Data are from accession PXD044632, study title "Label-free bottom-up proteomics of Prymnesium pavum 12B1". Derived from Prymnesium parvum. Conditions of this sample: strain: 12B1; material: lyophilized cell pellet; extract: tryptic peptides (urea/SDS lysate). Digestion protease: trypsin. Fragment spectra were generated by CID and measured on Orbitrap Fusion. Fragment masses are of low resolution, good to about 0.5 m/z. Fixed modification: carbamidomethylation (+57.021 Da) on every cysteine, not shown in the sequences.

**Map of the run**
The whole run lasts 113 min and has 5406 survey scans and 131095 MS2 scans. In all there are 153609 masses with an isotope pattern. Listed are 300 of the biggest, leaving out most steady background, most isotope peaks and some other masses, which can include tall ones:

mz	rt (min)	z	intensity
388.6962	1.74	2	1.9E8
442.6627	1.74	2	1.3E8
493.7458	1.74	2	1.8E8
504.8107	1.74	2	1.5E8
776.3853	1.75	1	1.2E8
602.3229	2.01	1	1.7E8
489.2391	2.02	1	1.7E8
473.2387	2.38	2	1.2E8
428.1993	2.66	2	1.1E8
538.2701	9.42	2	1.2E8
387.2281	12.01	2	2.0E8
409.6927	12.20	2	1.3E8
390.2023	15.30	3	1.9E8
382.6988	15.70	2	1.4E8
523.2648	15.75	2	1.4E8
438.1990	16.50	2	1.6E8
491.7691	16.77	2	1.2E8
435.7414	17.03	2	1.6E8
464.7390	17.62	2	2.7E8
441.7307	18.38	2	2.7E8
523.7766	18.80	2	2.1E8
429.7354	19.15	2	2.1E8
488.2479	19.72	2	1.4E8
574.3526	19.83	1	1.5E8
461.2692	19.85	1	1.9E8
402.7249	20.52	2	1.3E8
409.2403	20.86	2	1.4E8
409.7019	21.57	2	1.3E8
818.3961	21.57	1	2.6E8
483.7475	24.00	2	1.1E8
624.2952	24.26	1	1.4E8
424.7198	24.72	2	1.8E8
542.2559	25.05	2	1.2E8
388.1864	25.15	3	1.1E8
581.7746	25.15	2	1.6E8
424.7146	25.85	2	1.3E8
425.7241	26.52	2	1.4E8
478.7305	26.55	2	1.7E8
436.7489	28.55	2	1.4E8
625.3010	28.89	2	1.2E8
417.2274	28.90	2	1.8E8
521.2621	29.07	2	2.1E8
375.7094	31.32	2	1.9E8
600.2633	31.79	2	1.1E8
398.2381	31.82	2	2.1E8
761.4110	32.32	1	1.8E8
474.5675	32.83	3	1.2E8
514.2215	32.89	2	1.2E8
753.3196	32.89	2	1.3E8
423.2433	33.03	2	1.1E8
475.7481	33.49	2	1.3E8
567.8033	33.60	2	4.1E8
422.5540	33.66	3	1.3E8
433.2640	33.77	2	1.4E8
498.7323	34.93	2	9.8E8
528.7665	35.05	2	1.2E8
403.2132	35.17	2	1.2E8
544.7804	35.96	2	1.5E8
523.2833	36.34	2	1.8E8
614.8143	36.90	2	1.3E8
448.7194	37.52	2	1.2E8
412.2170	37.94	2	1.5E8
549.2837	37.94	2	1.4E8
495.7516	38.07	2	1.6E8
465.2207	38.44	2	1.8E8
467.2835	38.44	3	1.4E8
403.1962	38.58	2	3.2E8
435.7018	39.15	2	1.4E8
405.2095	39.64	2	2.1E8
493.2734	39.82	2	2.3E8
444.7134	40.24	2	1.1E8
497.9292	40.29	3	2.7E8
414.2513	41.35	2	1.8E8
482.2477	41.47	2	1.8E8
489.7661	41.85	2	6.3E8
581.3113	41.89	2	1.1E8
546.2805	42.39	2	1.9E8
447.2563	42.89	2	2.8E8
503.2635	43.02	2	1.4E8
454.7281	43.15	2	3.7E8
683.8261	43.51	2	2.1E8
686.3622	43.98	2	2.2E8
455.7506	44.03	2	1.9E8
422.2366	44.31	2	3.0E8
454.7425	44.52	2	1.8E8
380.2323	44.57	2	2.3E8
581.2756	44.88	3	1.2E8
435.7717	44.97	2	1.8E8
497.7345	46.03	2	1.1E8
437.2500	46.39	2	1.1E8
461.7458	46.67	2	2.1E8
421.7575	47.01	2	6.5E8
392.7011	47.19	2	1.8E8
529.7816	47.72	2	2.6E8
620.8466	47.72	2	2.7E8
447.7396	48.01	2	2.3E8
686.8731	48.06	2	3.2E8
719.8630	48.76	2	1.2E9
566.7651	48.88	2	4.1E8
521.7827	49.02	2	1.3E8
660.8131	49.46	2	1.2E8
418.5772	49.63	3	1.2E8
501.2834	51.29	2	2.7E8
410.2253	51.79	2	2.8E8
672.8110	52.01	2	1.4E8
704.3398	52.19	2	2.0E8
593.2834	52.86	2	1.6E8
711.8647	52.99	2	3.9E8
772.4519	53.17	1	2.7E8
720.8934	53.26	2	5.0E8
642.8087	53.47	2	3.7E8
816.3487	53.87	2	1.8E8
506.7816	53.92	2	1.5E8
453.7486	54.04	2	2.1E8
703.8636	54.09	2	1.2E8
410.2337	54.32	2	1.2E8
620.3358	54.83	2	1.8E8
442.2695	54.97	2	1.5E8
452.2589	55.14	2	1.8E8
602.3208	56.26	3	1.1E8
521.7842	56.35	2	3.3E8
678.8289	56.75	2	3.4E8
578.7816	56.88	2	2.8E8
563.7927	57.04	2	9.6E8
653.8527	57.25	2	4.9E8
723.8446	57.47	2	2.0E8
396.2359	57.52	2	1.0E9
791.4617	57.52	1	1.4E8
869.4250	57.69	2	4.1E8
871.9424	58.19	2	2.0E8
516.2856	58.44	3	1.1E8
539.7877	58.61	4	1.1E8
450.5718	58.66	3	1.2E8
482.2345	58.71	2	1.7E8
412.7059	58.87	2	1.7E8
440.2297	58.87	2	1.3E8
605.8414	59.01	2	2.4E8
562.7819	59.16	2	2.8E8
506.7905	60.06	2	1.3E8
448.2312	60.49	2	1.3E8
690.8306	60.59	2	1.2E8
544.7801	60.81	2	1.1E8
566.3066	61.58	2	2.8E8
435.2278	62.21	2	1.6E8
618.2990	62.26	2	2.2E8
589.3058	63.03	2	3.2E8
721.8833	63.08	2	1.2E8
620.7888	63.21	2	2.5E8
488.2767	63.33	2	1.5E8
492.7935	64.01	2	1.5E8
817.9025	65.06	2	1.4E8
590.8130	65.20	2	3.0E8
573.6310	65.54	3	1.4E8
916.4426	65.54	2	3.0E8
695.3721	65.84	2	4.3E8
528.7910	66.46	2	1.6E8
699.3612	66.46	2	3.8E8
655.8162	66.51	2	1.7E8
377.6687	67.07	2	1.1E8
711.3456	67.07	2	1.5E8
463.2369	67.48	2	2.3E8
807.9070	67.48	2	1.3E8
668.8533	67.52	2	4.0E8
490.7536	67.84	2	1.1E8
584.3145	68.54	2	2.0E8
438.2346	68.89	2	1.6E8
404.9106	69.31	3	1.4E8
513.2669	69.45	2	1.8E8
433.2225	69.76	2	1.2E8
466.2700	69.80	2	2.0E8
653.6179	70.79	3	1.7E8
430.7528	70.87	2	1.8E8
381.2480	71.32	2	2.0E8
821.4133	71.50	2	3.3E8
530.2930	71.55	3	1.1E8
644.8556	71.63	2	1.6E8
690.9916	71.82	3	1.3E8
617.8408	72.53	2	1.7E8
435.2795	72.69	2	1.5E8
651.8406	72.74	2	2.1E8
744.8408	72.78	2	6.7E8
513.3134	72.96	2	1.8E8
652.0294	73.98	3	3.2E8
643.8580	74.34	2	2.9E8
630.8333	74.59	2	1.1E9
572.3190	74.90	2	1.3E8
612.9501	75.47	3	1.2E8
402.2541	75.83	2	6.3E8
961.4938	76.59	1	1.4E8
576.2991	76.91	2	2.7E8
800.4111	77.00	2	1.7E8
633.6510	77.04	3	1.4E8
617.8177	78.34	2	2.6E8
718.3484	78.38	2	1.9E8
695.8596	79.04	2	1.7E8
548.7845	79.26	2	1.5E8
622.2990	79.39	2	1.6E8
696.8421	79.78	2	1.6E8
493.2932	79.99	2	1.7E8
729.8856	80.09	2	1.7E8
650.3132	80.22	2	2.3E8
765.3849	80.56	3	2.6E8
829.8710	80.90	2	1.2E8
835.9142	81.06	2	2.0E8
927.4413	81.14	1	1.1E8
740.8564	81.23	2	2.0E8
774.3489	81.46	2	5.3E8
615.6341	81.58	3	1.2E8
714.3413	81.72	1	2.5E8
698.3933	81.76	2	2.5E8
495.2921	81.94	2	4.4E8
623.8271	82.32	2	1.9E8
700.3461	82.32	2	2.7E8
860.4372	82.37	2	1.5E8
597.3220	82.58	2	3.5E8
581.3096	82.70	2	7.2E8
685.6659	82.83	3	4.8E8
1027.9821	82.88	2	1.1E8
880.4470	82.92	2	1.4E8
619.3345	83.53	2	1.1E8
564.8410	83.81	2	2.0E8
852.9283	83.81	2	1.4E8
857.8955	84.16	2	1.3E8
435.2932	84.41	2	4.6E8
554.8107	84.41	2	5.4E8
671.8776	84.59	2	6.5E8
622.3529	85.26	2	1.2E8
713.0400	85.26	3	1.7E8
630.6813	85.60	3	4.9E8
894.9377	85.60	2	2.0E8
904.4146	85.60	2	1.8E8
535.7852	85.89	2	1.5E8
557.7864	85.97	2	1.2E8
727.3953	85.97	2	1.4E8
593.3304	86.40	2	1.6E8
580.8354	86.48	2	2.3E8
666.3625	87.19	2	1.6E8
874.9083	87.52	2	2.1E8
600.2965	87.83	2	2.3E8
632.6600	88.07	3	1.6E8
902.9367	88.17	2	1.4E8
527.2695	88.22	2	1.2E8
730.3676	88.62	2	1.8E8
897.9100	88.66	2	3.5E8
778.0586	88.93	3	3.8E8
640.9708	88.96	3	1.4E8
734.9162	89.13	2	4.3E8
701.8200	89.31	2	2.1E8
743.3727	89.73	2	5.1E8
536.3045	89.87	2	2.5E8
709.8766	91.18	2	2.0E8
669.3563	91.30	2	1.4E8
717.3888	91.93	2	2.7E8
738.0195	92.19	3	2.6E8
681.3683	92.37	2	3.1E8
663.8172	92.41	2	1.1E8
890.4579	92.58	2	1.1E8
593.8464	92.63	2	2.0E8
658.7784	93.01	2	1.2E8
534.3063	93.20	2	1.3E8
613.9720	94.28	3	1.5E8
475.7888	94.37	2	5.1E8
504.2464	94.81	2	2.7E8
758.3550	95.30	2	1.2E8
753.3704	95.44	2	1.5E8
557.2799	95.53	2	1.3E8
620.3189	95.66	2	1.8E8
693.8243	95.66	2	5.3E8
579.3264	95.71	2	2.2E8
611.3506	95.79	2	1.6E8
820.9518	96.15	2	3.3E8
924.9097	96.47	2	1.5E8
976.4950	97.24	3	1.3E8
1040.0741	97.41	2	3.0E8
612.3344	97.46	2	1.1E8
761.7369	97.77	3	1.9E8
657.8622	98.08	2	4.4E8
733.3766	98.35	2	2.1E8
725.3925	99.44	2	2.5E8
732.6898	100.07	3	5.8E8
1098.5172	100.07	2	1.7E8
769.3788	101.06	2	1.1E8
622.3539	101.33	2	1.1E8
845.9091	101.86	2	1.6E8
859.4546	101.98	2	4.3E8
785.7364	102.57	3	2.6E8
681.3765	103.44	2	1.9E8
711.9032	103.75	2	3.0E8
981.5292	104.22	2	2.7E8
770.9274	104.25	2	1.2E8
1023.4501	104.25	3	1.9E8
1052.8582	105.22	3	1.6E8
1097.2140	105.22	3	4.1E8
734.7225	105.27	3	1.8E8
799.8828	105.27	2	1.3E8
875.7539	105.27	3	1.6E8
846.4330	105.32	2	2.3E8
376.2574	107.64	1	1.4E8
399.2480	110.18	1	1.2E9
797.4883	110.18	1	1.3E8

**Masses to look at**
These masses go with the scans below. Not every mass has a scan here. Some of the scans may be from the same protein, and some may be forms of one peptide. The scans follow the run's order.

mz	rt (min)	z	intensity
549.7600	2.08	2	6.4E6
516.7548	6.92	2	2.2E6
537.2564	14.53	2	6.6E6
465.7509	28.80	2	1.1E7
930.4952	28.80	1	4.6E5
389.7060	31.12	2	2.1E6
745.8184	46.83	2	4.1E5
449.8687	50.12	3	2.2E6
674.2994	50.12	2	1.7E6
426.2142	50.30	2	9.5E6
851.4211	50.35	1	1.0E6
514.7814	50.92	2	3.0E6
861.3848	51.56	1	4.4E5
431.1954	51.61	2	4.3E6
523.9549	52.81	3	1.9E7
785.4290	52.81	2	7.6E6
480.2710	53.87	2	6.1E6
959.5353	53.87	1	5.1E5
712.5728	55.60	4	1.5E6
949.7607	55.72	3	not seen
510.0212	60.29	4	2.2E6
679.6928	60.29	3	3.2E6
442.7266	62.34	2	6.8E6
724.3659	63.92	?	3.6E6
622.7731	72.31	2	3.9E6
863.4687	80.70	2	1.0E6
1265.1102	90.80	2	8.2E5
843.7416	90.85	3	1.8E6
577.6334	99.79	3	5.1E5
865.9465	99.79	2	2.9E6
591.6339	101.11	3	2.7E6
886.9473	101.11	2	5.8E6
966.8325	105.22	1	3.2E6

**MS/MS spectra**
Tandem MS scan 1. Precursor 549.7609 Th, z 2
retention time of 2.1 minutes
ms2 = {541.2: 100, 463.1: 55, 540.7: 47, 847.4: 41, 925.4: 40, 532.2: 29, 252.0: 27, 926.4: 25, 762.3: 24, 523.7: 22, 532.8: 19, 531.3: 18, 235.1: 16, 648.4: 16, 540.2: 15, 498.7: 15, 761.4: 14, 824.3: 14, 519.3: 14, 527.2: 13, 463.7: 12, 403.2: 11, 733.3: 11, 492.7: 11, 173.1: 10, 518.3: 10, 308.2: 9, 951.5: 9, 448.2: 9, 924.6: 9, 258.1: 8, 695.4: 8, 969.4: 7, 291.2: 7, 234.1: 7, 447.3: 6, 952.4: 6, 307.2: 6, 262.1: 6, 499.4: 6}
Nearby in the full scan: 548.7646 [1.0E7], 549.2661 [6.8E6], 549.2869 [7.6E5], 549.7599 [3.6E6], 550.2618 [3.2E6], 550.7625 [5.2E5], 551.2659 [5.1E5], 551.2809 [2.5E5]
Fragment assignments: 733.3 y6 | 847.4 y7 | 492.7 y8^2 | 252.0 b2 | 695.4 b6 | 824.3 b7 | 952.4 b8 | 234.1 b2-H2O | 235.1 b2-NH3 | 540.7 precursor-H2O^2
Proposed peptide: NHNSLEEQK
How sure: 99%

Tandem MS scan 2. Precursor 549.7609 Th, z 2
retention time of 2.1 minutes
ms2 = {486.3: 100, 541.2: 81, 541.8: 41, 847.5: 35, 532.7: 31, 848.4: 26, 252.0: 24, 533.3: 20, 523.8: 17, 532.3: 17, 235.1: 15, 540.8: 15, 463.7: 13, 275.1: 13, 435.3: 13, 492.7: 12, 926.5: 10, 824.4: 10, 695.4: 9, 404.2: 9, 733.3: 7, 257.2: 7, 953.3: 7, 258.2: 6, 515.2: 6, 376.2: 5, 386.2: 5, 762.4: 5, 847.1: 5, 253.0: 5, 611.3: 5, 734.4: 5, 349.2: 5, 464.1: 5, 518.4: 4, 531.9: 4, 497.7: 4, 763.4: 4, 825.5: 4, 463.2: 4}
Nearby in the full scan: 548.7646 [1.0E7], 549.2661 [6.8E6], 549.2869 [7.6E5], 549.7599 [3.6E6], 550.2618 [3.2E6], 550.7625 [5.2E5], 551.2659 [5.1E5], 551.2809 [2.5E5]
The same precursor as scan 1 and at about the same time. Recurring here: that scan's b2, b6, b7, y6, y7 and y8^2.
Fragment assignments: 275.1 y2 | 404.2 y3 | 533.3 y4 | 733.3 y6 | 847.5 y7 | 492.7 y8^2 | 252.0 b2 | 695.4 b6 | 824.4 b7 | 257.2 y2-H2O | 386.2 y3-H2O | 515.2 y4-H2O | 235.1 b2-NH3 | 349.2 b3-NH3 | 435.3 b4-H2O | 541.2 precursor-H2O^2 | 825.5 b7+i
Proposed peptide: NHNSLEEQK
How sure: 99%

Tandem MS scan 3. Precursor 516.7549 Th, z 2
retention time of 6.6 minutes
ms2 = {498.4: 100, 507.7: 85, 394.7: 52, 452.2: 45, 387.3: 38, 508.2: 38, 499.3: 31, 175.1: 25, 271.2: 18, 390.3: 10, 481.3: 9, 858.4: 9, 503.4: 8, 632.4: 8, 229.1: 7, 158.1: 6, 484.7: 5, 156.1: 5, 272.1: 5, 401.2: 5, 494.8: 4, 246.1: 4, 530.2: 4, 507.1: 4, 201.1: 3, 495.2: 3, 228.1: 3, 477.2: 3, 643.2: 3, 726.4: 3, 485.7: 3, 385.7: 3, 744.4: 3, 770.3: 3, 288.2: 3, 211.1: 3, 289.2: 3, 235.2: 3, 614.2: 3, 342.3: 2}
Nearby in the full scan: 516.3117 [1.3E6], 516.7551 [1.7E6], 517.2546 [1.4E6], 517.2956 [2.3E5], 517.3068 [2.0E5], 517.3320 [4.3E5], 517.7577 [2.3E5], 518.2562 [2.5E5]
Fragment assignments: 175.1 y1 | 289.2 y2 | 390.3 y3 | 503.4 y4 | 632.4 y5 | 394.7 y6^2 | 452.2 y7^2 | 401.2 b3 | 530.2 b4 | 643.2 b5 | 744.4 b6 | 858.4 b7 | 158.1 y1-NH3 | 271.2 y2-H2O | 726.4 b6-H2O | 507.7 precursor-H2O^2
Proposed peptide: EDREITNR
How sure: 99%

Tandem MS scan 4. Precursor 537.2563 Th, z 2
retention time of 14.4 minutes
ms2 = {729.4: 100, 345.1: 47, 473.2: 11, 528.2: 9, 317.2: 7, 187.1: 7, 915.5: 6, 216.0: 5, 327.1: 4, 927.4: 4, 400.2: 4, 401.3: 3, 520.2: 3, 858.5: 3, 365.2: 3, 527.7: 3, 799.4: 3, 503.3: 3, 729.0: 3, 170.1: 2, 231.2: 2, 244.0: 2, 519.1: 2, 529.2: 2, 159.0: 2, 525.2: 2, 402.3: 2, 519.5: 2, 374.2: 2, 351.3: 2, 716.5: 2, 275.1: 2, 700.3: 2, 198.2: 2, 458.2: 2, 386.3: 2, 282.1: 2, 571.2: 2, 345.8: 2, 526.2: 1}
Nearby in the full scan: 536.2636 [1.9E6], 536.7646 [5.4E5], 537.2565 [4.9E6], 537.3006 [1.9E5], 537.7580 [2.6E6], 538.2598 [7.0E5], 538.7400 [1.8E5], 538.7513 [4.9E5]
Fragment assignments: 503.3 y4 | 729.4 y6 | 365.2 y6^2 | 858.5 y7 | 915.5 y8 | 159.0 b2 | 216.0 b3 | 345.1 b4 | 571.2 b6 | 700.3 b7 | 799.4 b8 | 927.4 b9 | 327.1 b4-H2O | 317.2 a4 | 528.2 precursor-H2O^2
Proposed peptide: TGGEPEEVQK
How sure: 99%

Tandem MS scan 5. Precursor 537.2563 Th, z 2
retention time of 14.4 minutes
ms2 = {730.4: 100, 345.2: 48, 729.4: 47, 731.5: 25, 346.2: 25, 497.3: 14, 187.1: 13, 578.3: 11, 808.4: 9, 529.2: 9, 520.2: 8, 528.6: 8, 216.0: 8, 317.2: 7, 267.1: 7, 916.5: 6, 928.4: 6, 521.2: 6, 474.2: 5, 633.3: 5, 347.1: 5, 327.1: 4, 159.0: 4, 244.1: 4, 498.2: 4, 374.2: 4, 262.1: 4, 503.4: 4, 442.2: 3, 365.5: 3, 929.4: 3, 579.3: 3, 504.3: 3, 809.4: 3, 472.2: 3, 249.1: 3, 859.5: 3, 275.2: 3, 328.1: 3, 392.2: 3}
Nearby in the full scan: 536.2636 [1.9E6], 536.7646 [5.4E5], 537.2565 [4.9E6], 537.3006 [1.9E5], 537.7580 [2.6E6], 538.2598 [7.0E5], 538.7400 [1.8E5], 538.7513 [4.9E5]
The same precursor as scan 4 and at about the same time. Shared peaks include that scan's b2, b3, b4, y4 and y6.
Fragment assignments: 275.2 y2 | 374.2 y3 | 503.4 y4 | 729.4 y6 | 159.0 b2 | 216.0 b3 | 345.2 b4 | 442.2 b5 | 327.1 b4-H2O | 317.2 a4 | 529.2 precursor-NH3^2
Proposed peptide: TGGEPEEVQK
How sure: 99%

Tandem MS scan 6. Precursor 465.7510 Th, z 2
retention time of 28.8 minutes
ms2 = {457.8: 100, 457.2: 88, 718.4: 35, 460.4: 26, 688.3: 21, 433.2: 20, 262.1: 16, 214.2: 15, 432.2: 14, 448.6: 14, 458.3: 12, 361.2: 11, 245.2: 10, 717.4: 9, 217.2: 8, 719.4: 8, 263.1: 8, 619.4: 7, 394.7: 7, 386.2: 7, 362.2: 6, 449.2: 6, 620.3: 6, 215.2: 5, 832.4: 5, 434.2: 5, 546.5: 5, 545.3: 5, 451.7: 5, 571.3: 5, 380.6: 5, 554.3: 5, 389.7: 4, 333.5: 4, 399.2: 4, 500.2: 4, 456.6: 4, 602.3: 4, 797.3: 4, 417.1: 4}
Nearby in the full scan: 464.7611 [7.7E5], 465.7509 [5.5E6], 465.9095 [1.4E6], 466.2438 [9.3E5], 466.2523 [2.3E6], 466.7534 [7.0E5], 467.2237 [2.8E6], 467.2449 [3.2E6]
Fragment assignments: 262.1 y2 | 361.2 y3 | 432.2 y4 | 545.3 y5 | 717.4 y7 | 214.2 b2 | 386.2 b4 | 245.2 y2-NH3 | 457.2 precursor-H2O^2
Proposed peptide: VNGDLAVSR
How sure: 99%

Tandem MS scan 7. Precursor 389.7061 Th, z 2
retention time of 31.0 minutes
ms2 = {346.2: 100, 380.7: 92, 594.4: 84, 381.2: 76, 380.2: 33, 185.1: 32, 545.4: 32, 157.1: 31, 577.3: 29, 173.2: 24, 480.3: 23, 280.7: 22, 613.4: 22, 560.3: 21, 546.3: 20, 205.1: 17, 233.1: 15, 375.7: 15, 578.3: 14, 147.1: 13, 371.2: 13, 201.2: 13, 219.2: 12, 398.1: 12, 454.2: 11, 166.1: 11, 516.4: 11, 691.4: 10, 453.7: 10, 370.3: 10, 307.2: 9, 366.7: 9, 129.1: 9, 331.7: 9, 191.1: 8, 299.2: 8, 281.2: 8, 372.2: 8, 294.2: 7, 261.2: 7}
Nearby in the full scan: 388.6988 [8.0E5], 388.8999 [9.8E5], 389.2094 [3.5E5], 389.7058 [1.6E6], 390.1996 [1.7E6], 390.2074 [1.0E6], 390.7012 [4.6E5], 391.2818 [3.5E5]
Fragment assignments: 147.1 y1 | 294.2 y2 | 480.3 y4 | 594.4 y5 | 691.4 y6 | 346.2 y6^2 | 185.1 b2 | 299.2 b3 | 398.1 b4 | 129.1 y1-H2O | 577.3 y5-NH3 | 281.2 b3-H2O | 157.1 a2 | 380.7 precursor-H2O^2 | 578.3 y5-NH3+i
Proposed peptide: SPNVSFK
How sure: 99%

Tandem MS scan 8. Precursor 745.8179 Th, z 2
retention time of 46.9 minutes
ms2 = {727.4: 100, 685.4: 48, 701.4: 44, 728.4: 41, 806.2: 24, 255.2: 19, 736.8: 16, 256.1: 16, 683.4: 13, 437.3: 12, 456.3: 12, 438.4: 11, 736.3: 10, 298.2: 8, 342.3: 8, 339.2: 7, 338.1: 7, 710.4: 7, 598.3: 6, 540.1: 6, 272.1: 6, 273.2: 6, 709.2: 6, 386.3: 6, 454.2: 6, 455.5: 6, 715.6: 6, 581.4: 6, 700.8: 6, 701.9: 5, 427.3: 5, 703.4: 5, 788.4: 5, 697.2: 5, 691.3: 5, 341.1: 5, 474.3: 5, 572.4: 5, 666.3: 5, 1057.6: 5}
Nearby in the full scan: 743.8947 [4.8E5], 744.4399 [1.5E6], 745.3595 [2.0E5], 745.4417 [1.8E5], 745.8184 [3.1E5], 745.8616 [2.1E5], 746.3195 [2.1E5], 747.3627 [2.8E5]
Fragment assignments: 685.4 y6 | 691.3 b7 | 806.2 b8 | 788.4 b8-H2O | 736.8 precursor-H2O^2
Proposed peptide: TCGDGSLDPPGCVR
How sure: 60%
Could also be: something else (40%)

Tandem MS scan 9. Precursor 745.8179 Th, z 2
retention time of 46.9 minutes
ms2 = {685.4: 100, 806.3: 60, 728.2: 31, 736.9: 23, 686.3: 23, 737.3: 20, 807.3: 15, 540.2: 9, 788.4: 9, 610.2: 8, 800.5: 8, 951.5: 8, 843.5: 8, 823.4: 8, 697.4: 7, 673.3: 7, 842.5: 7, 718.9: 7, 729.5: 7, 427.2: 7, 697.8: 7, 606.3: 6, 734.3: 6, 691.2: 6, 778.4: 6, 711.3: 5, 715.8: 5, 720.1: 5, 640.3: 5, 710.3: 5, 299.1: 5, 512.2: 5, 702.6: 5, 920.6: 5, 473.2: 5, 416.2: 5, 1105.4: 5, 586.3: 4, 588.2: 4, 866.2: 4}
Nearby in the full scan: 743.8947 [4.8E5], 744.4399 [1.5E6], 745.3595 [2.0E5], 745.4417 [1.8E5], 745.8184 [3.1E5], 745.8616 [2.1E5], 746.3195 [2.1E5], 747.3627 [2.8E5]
Fragment assignments: 588.2 y5 | 685.4 y6 | 800.5 y7 | 691.2 b7 | 806.3 b8 | 673.3 b7-H2O | 788.4 b8-H2O | 778.4 a8 | 736.9 precursor-H2O^2 | 686.3 y6+i | 807.3 b8+i
Proposed peptide: TCGDGSLDPPGCVR
How sure: 90%

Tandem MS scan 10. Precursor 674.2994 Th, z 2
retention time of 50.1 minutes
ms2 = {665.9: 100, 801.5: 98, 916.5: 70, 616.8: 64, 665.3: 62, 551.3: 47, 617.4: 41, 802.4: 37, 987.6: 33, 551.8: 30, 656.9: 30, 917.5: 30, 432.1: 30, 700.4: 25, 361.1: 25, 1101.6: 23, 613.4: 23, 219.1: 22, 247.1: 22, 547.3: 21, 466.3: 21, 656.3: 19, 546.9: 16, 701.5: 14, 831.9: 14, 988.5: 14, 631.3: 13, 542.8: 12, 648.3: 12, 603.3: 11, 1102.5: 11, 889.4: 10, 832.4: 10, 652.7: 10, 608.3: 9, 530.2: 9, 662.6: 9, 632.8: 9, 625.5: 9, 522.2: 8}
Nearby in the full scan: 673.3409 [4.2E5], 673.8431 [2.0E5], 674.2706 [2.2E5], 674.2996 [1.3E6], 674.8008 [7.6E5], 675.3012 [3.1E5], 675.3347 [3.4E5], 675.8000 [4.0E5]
Fragment assignments: 466.3 y3 | 613.4 y4 | 700.4 y5 | 801.5 y6 | 916.5 y7 | 987.6 y8 | 1101.6 y9 | 551.3 y9^2 | 616.8 y10^2 | 247.1 b2 | 361.1 b3 | 432.1 b4 | 547.3 b5 | 648.3 b6 | 530.2 b5-NH3 | 631.3 b6-NH3 | 219.1 a2 | 665.3 precursor-H2O^2 | 701.5 y5+i | 802.4 y6+i | 917.5 y7+i | 988.5 y8+i | 1102.5 y9+i
Proposed peptide: DMNADTSFYKR
How sure: 99%

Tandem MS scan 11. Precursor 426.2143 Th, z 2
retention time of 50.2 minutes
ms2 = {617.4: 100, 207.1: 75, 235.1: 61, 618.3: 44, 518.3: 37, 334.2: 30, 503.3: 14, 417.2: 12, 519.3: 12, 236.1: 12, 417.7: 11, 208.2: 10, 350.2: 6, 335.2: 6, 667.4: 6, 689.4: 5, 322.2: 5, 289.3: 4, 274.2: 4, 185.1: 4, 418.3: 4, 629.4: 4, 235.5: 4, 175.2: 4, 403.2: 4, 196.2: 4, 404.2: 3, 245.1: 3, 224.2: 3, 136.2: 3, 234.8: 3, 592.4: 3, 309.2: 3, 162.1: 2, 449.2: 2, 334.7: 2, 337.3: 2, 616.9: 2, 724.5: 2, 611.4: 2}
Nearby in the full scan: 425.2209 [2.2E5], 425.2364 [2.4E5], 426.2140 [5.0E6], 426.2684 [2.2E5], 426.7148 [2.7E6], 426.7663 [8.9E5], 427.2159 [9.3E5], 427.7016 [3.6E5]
Fragment assignments: 175.2 y1 | 274.2 y2 | 403.2 y3 | 518.3 y4 | 617.4 y5 | 309.2 y5^2 | 235.1 b2 | 334.2 b3 | 449.2 b4 | 207.1 a2 | 417.2 precursor-H2O^2 | 519.3 y4+i | 618.3 y5+i
Proposed peptide: SFVDEVR
How sure: 99%

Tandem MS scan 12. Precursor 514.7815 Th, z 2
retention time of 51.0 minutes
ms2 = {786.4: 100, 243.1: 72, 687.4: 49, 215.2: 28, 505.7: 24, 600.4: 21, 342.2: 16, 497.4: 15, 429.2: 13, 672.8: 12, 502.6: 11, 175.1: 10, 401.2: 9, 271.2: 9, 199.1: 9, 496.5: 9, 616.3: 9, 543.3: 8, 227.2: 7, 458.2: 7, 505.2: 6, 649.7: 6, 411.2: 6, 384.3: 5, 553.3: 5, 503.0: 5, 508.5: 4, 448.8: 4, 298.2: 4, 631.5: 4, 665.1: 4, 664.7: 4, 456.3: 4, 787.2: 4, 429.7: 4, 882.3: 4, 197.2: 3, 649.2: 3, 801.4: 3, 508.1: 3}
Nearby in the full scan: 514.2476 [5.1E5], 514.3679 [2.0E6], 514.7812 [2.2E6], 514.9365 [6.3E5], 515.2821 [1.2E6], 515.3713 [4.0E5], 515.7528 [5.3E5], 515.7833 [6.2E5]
Fragment assignments: 543.3 y5 | 600.4 y6 | 687.4 y7 | 786.4 y8 | 243.1 b2 | 342.2 b3 | 429.2 b4 | 411.2 b4-H2O | 215.2 a2 | 505.7 precursor-H2O^2
Proposed peptide: LEVSGPDAIK
How sure: 99%

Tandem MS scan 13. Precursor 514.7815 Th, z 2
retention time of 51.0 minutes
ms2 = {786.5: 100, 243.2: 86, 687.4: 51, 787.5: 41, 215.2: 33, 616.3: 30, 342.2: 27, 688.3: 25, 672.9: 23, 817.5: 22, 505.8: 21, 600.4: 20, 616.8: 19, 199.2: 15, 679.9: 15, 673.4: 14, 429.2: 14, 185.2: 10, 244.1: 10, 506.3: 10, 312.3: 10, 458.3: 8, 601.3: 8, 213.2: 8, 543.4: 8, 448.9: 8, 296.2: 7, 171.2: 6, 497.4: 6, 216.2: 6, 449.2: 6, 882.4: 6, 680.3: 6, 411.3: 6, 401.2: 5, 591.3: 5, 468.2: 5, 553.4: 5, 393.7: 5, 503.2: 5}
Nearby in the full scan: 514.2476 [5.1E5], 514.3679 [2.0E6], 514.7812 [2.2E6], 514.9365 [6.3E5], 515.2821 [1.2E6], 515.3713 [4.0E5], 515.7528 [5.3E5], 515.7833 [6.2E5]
Same precursor as scan 12 and at about the same time. Shared peaks include that scan's b2, b3, b4, y5, y6, y7 and y8.
Fragment assignments: 543.4 y5 | 600.4 y6 | 687.4 y7 | 786.5 y8 | 393.7 y8^2 | 243.2 b2 | 342.2 b3 | 429.2 b4 | 882.4 b9 | 449.2 y9-H2O^2 | 411.3 b4-H2O | 468.2 b5-H2O | 680.3 b7-H2O | 215.2 a2 | 401.2 a4 | 458.3 y9^2 or a5 | 505.8 precursor-H2O^2 | 601.3 y6+i | 688.3 y7+i | 787.5 y8+i
Proposed peptide: LEVSGPDAIK
How sure: 99%

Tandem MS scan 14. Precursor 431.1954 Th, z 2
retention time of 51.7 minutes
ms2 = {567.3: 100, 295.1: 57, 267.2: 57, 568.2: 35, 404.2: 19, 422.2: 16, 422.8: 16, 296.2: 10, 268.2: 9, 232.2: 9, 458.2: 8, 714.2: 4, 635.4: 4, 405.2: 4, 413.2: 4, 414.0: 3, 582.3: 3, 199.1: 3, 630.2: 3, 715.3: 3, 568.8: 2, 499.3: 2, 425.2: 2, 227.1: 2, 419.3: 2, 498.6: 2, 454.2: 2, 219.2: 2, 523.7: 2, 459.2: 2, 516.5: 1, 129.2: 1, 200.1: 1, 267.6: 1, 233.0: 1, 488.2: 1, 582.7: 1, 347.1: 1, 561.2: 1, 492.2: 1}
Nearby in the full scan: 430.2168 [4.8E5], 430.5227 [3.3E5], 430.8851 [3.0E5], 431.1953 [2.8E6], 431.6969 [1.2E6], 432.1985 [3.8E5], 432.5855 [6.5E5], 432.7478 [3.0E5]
Fragment assignments: 232.2 y2 | 347.1 y3 | 404.2 y4 | 567.3 y5 | 714.2 y6 | 295.1 b2 | 458.2 b3 | 630.2 b5 | 267.2 a2 | 422.2 precursor-H2O^2 | 405.2 y4+i | 459.2 b3+i | 568.2 y5+i
Proposed peptide: FFYGDGR
How sure: 99%

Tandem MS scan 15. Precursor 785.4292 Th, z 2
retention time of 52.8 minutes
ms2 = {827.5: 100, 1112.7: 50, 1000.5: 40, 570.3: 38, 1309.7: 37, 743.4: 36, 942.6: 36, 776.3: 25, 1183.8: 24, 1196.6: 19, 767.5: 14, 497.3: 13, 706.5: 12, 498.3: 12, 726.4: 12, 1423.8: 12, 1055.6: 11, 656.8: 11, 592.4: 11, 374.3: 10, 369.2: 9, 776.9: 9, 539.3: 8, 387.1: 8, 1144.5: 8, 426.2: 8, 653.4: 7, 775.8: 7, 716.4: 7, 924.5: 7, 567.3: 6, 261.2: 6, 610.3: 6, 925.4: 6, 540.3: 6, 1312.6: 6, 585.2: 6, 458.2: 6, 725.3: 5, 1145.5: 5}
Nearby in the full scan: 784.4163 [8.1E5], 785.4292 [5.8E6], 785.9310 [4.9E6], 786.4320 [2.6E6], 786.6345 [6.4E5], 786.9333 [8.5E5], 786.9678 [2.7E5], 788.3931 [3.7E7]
Fragment assignments: 261.2 y2 | 374.3 y3 | 570.3 y5 | 726.4 y6 | 827.5 y7 | 942.6 y8 | 1055.6 y9 | 1112.7 y10 | 1183.8 y11 | 592.4 y11^2 | 1312.6 y12 | 656.8 y12^2 | 706.5 y13^2 | 387.1 b4 | 458.2 b5 | 743.4 b8 | 1000.5 b10 | 1196.6 b12 | 1309.7 b13 | 1423.8 b14 | 924.5 y8-H2O | 369.2 b4-H2O | 497.3 b6-H2O | 610.3 b7-H2O | 725.3 b8-H2O | 776.3 precursor-H2O^2
Proposed peptide: ASVEAGLDTRPVINK
How sure: 99%

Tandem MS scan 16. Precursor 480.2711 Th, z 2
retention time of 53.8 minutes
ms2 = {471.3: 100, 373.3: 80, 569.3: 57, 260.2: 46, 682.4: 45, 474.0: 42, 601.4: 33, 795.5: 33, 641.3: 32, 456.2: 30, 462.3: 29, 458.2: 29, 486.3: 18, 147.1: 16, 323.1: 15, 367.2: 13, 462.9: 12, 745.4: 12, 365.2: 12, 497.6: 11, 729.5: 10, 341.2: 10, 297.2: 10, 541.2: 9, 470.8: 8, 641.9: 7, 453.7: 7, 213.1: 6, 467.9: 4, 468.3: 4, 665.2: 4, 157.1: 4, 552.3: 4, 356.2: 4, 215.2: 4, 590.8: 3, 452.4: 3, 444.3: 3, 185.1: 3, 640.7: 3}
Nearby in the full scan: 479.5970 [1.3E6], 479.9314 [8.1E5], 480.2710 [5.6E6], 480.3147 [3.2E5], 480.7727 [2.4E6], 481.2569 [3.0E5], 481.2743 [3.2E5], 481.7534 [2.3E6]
Fragment assignments: 147.1 y1 | 260.2 y2 | 373.3 y3 | 486.3 y4 | 601.4 y5 | 729.5 y6 | 365.2 y6^2 | 474.0 b4 | 468.3 y4-H2O | 213.1 b2-H2O | 341.2 b3-H2O | 456.2 b4-H2O | 569.3 b5-H2O | 682.4 b6-H2O | 795.5 b7-H2O | 471.3 precursor-H2O^2
Proposed peptide: ETQDLLLK
How sure: 99%

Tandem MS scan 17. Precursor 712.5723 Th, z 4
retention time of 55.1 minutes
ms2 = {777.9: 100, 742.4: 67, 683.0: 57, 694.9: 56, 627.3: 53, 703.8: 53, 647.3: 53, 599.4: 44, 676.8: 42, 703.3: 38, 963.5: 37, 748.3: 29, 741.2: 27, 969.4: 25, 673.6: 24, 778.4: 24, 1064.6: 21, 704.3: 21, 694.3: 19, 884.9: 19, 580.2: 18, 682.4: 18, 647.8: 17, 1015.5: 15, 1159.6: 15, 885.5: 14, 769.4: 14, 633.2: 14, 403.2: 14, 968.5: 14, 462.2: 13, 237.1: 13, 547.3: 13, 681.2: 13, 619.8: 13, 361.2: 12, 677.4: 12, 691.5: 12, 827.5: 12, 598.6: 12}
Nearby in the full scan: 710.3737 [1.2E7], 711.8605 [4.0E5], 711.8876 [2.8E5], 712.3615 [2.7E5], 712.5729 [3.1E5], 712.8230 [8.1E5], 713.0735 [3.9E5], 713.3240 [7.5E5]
Fragment assignments: 619.8 y11^2 | 742.4 y13^2 | 777.9 y14^2 | 827.5 y15^2 | 884.9 y16^2 | 741.2 y20^3 | 627.3 b6 | 647.3 b12^2 | 683.0 b13^2 | 748.3 b14^2 | 963.5 y9-NH3 | 1159.6 y21-H2O^2
Proposed peptide: NGRPSDPPEEDVAMNEEEGAEPKPPR
How sure: 90%

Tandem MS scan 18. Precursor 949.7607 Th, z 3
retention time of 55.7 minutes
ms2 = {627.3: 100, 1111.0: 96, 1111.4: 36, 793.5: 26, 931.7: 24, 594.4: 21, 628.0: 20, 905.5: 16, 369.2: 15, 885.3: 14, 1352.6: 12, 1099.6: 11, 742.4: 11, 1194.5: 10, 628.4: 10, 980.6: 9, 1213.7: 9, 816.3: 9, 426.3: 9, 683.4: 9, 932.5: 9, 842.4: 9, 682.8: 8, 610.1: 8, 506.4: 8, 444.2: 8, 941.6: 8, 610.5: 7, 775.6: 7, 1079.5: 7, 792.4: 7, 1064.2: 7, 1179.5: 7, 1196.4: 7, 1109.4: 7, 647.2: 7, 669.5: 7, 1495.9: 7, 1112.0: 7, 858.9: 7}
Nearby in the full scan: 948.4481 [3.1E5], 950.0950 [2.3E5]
Same neutral mass as scan 17, in a different charge state. Shared peaks include scan 17's b6, b12^2, b13^2, y13^2 and y16^2.
Fragment assignments: 369.2 y3 | 594.4 y5 | 426.3 y8^2 | 980.6 y9 | 1109.4 y10 | 1352.6 y12 | 742.4 y13^2 | 885.3 y16^2 | 1111.0 y20^2 | 627.3 b6 | 1079.5 b10 | 1194.5 b11 | 647.2 b12^2 | 682.8 b13^2
Proposed peptide: NGRPSDPPEEDVAMNEEEGAEPKPPR
How sure: 90%

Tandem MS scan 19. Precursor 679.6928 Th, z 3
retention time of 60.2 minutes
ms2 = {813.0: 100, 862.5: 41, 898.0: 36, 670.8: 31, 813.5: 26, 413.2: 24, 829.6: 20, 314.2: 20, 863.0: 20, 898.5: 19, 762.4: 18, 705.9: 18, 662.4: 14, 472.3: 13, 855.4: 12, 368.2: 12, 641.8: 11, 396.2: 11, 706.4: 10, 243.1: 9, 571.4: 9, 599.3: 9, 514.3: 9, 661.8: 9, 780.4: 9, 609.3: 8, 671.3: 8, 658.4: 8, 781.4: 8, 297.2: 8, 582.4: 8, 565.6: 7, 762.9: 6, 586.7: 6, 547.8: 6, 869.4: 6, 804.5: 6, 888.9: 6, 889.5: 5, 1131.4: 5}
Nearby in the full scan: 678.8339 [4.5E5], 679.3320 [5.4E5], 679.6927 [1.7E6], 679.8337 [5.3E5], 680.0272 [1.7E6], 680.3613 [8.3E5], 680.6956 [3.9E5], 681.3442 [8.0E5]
Fragment assignments: 472.3 y4 | 829.6 y7 | 547.8 y9^2 | 662.4 y11^2 | 705.9 y12^2 | 762.4 y13^2 | 813.0 y14^2 | 862.5 y15^2 | 898.0 y16^2 | 641.8 y17^3 | 243.1 b3 | 314.2 b4 | 413.2 b5 | 514.3 b6 | 888.9 y16-H2O^2 | 297.2 b4-NH3 | 396.2 b5-NH3 | 609.3 b7-H2O | 599.3 y16^3 or a7
Proposed peptide: GGQAVTLSNDHKPFLPVEK
How sure: 99%

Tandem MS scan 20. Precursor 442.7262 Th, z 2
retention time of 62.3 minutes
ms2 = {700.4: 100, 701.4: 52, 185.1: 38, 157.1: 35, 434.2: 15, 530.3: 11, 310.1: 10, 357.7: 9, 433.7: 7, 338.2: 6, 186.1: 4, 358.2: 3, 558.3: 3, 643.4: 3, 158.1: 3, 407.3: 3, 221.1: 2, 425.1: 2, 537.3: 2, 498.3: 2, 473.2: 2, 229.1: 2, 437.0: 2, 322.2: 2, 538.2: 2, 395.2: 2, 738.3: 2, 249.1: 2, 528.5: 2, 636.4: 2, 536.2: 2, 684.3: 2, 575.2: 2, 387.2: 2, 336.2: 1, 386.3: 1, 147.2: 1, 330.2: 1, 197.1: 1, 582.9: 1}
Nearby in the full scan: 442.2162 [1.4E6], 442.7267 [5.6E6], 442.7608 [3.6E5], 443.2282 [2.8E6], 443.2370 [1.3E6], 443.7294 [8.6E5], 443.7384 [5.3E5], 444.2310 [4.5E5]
Fragment assignments: 310.1 y2 | 643.4 y5 | 700.4 y6 | 407.3 y7^2 | 185.1 b2 | 558.3 b6-NH3 | 157.1 a2 | 433.7 precursor-H2O^2 | 701.4 y6+i
Proposed peptide: ALGDFAYK
How sure: 99%

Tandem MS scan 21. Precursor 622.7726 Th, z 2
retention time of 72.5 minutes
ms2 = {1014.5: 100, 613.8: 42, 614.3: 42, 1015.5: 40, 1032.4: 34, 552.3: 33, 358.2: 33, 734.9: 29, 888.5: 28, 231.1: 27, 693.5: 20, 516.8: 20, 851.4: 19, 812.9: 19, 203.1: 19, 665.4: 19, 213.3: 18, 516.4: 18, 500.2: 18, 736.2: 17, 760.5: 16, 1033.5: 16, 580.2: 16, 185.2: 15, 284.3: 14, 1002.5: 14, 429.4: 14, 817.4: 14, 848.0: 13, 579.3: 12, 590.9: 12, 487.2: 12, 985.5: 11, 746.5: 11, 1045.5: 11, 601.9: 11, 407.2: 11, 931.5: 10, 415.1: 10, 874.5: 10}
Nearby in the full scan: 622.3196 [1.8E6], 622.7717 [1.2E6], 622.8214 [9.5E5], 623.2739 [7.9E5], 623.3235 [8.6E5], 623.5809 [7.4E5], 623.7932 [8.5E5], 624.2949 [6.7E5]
Fragment assignments: 552.3 y4 | 665.4 y5 | 736.2 y6 | 851.4 y7 | 1014.5 y8 | 231.1 b2 | 580.2 b5 | 693.5 b6 | 213.3 b2-H2O | 203.1 a2 | 613.8 precursor-H2O^2 | 1015.5 y8+i
Proposed peptide: MVYDALNMCK
How sure: 99%

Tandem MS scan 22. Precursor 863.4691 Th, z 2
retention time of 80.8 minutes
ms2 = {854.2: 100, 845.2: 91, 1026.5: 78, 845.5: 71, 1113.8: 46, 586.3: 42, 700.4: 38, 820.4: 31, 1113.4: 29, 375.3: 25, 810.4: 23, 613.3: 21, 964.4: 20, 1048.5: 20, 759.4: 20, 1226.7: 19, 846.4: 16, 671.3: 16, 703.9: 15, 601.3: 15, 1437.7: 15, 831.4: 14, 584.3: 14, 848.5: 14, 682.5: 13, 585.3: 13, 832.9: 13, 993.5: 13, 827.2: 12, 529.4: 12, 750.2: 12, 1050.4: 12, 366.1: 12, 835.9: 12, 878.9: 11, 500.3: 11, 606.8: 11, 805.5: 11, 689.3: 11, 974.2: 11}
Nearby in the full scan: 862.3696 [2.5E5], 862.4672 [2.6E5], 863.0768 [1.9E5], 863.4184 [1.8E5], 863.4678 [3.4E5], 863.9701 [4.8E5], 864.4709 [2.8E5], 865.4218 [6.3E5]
Fragment assignments: 1026.5 y11 | 1113.8 y12 | 1226.7 y13 | 500.3 b5 | 613.3 b6 | 700.4 b7 | 1437.7 b15 | 682.5 b7-H2O | 964.4 b10-H2O
Proposed peptide: EVAAELSPGQSLVGVAAK
How sure: 90%

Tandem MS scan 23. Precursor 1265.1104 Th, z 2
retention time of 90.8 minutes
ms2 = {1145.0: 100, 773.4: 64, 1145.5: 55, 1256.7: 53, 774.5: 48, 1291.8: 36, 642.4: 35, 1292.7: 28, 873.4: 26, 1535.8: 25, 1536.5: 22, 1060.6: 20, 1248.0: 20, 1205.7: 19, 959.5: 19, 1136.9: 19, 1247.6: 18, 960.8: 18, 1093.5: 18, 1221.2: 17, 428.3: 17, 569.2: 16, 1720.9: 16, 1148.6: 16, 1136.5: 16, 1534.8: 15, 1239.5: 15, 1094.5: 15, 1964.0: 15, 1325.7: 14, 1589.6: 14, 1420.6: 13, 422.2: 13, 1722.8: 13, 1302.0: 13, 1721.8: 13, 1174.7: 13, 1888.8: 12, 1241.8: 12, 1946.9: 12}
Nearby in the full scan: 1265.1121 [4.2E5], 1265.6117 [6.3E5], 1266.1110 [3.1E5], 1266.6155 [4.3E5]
Fragment assignments: 428.3 y4 | 642.4 y6 | 773.4 y7 | 959.5 y9 | 1060.6 y10 | 1291.8 y13 | 1534.8 y15 | 1145.0 y22^2 | 1325.7 b12 | 1093.5 b10-NH3 | 1094.5 b10-NH3+i | 1292.7 y13+i
Proposed peptide: QLPEVENGQDQSGSTSVMTLVGPR
How sure: 90%

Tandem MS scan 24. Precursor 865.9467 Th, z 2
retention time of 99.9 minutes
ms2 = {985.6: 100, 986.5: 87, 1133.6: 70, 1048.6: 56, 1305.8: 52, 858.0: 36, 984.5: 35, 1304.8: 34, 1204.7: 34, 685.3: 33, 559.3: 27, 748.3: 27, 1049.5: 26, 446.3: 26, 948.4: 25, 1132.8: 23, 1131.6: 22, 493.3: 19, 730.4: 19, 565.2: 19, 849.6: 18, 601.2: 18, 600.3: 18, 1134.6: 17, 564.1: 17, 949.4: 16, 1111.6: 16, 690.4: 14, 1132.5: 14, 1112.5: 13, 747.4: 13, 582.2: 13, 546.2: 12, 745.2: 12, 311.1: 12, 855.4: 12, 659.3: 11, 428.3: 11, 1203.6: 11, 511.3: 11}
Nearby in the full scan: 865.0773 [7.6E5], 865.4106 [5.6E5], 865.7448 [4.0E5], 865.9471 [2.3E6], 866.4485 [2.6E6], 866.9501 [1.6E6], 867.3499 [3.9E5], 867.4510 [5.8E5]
Fragment assignments: 546.2 y4 | 659.3 y5 | 984.5 y8 | 1131.6 y9 | 428.3 b4 | 600.3 b6 | 747.4 b7 | 311.1 b3-H2O | 511.3 b5-H2O | 582.2 b6-H2O | 730.4 b7-NH3 | 1132.5 y9+i
Proposed peptide: EQAVTAFPEVIIEER
How sure: 90%

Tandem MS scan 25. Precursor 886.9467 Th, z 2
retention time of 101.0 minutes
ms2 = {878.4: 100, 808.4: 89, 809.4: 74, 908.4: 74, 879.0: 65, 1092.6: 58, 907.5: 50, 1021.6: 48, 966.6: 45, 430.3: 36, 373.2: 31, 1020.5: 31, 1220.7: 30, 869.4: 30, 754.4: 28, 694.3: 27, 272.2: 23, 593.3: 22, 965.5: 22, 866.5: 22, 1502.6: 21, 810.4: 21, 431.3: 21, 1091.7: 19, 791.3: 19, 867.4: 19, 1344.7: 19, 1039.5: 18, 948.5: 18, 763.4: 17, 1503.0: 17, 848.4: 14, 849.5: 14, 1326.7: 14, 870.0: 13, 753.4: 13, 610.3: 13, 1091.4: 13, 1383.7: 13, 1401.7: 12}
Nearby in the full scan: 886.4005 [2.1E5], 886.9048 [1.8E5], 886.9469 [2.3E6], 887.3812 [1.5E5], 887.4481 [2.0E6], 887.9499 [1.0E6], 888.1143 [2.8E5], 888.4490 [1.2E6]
Fragment assignments: 272.2 y2 | 373.2 y3 | 430.3 y4 | 593.3 y5 | 694.3 y6 | 808.4 y7 | 907.5 y8 | 1020.5 y9 | 1091.7 y10 | 610.3 y11^2 | 753.4 b7 | 866.5 b8 | 965.5 b9 | 791.3 y7-NH3 | 848.4 b8-H2O | 948.5 b9-NH3 | 1326.7 b12-NH3 | 1383.7 b13-NH3 | 878.4 precursor-H2O^2
Proposed peptide: FTTGFQALVNTYGTPR
How sure: 99%

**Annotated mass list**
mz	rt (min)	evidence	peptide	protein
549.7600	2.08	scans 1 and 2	NHNSLEEQK	V-type proton ATPase subunit a (A0AB34JLY0)
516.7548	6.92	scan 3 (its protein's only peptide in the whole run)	EDREITNR	PSII 6.1 kDa protein (A0AB34IJL3) (rests on one peptide)
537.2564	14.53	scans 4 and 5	TGGEPEEVQK	V-type proton ATPase subunit a (A0AB34JLY0)
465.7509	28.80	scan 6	VNGDLAVSR	PPM-type phosphatase domain-containing protein (A0AB34K2U0)
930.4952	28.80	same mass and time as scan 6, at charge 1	VNGDLAVSR	PPM-type phosphatase domain-containing protein (A0AB34K2U0)
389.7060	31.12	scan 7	SPNVSFK	PPM-type phosphatase domain-containing protein (A0AB34K2U0)
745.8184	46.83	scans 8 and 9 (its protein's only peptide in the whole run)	TCGDGSLDPPGCVR	Cation/H+ exchanger transmembrane domain-containing protein (A0AB34K0L9) (rests on one peptide)
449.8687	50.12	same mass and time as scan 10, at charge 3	DMNADTSFYKR	V-type proton ATPase subunit a (A0AB34JLY0)
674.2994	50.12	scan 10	DMNADTSFYKR	V-type proton ATPase subunit a (A0AB34JLY0)
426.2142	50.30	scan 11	SFVDEVR	V-type proton ATPase subunit a (A0AB34JLY0)
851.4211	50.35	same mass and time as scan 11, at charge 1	SFVDEVR	V-type proton ATPase subunit a (A0AB34JLY0)
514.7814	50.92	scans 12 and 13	LEVSGPDAIK	Nucleoside diphosphate kinase (A0AB34JJF8)
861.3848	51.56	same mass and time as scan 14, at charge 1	FFYGDGR	V-type proton ATPase subunit a (A0AB34JLY0)
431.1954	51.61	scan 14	FFYGDGR	V-type proton ATPase subunit a (A0AB34JLY0)
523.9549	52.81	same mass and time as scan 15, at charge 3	ASVEAGLDTRPVINK	V-type proton ATPase subunit a (A0AB34JLY0)
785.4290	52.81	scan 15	ASVEAGLDTRPVINK	V-type proton ATPase subunit a (A0AB34JLY0)
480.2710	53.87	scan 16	ETQDLLLK	V-type proton ATPase subunit a (A0AB34JLY0)
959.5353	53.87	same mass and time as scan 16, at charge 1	ETQDLLLK	V-type proton ATPase subunit a (A0AB34JLY0)
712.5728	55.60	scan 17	NGRPSDPPEEDVAMNEEEGAEPKPPR	PPM-type phosphatase domain-containing protein (A0AB34K2U0)
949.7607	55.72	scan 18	NGRPSDPPEEDVAMNEEEGAEPKPPR	PPM-type phosphatase domain-containing protein (A0AB34K2U0)
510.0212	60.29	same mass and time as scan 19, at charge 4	GGQAVTLSNDHKPFLPVEK	PPM-type phosphatase domain-containing protein (A0AB34K2U0)
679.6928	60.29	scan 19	GGQAVTLSNDHKPFLPVEK	PPM-type phosphatase domain-containing protein (A0AB34K2U0)
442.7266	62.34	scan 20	ALGDFAYK	PPM-type phosphatase domain-containing protein (A0AB34K2U0)
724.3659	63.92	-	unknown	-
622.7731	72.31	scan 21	MVYDALNMCK	V-type proton ATPase subunit a (A0AB34JLY0)
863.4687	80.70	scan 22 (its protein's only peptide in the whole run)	EVAAELSPGQSLVGVAAK	Glycoside hydrolase family 5 domain-containing protein (A0AB34JGR6) (rests on one peptide)
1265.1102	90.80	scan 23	QLPEVENGQDQSGSTSVMTLVGPR	PPM-type phosphatase domain-containing protein (A0AB34K2U0)
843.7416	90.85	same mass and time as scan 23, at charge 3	QLPEVENGQDQSGSTSVMTLVGPR	PPM-type phosphatase domain-containing protein (A0AB34K2U0)
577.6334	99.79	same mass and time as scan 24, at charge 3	EQAVTAFPEVIIEER	PPM-type phosphatase domain-containing protein (A0AB34K2U0)
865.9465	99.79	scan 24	EQAVTAFPEVIIEER	PPM-type phosphatase domain-containing protein (A0AB34K2U0)
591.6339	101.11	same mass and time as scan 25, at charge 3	FTTGFQALVNTYGTPR	V-type proton ATPase subunit a (A0AB34JLY0)
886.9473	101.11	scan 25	FTTGFQALVNTYGTPR	V-type proton ATPase subunit a (A0AB34JLY0)
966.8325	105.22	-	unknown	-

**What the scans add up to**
- Scans 1, 2, 4, 5, 10, 11, 14, 15, 16, 21 and 25: 9 peptides of V-type proton ATPase subunit a (AB1Y20_021583, A0AB34JLY0). These scans cover residues 39-56, 108-124, 212-221, 306-315, 344-358, 374-389 and 831-837 of its 854 residues.
- Scans 6, 7, 17, 18, 19, 20, 23 and 24: 7 peptides of PPM-type phosphatase domain-containing protein (AB1Y20_010151, A0AB34K2U0). These scans cover residues 116-139, 156-174, 189-205, 207-228 and 262-287 of its 331 residues.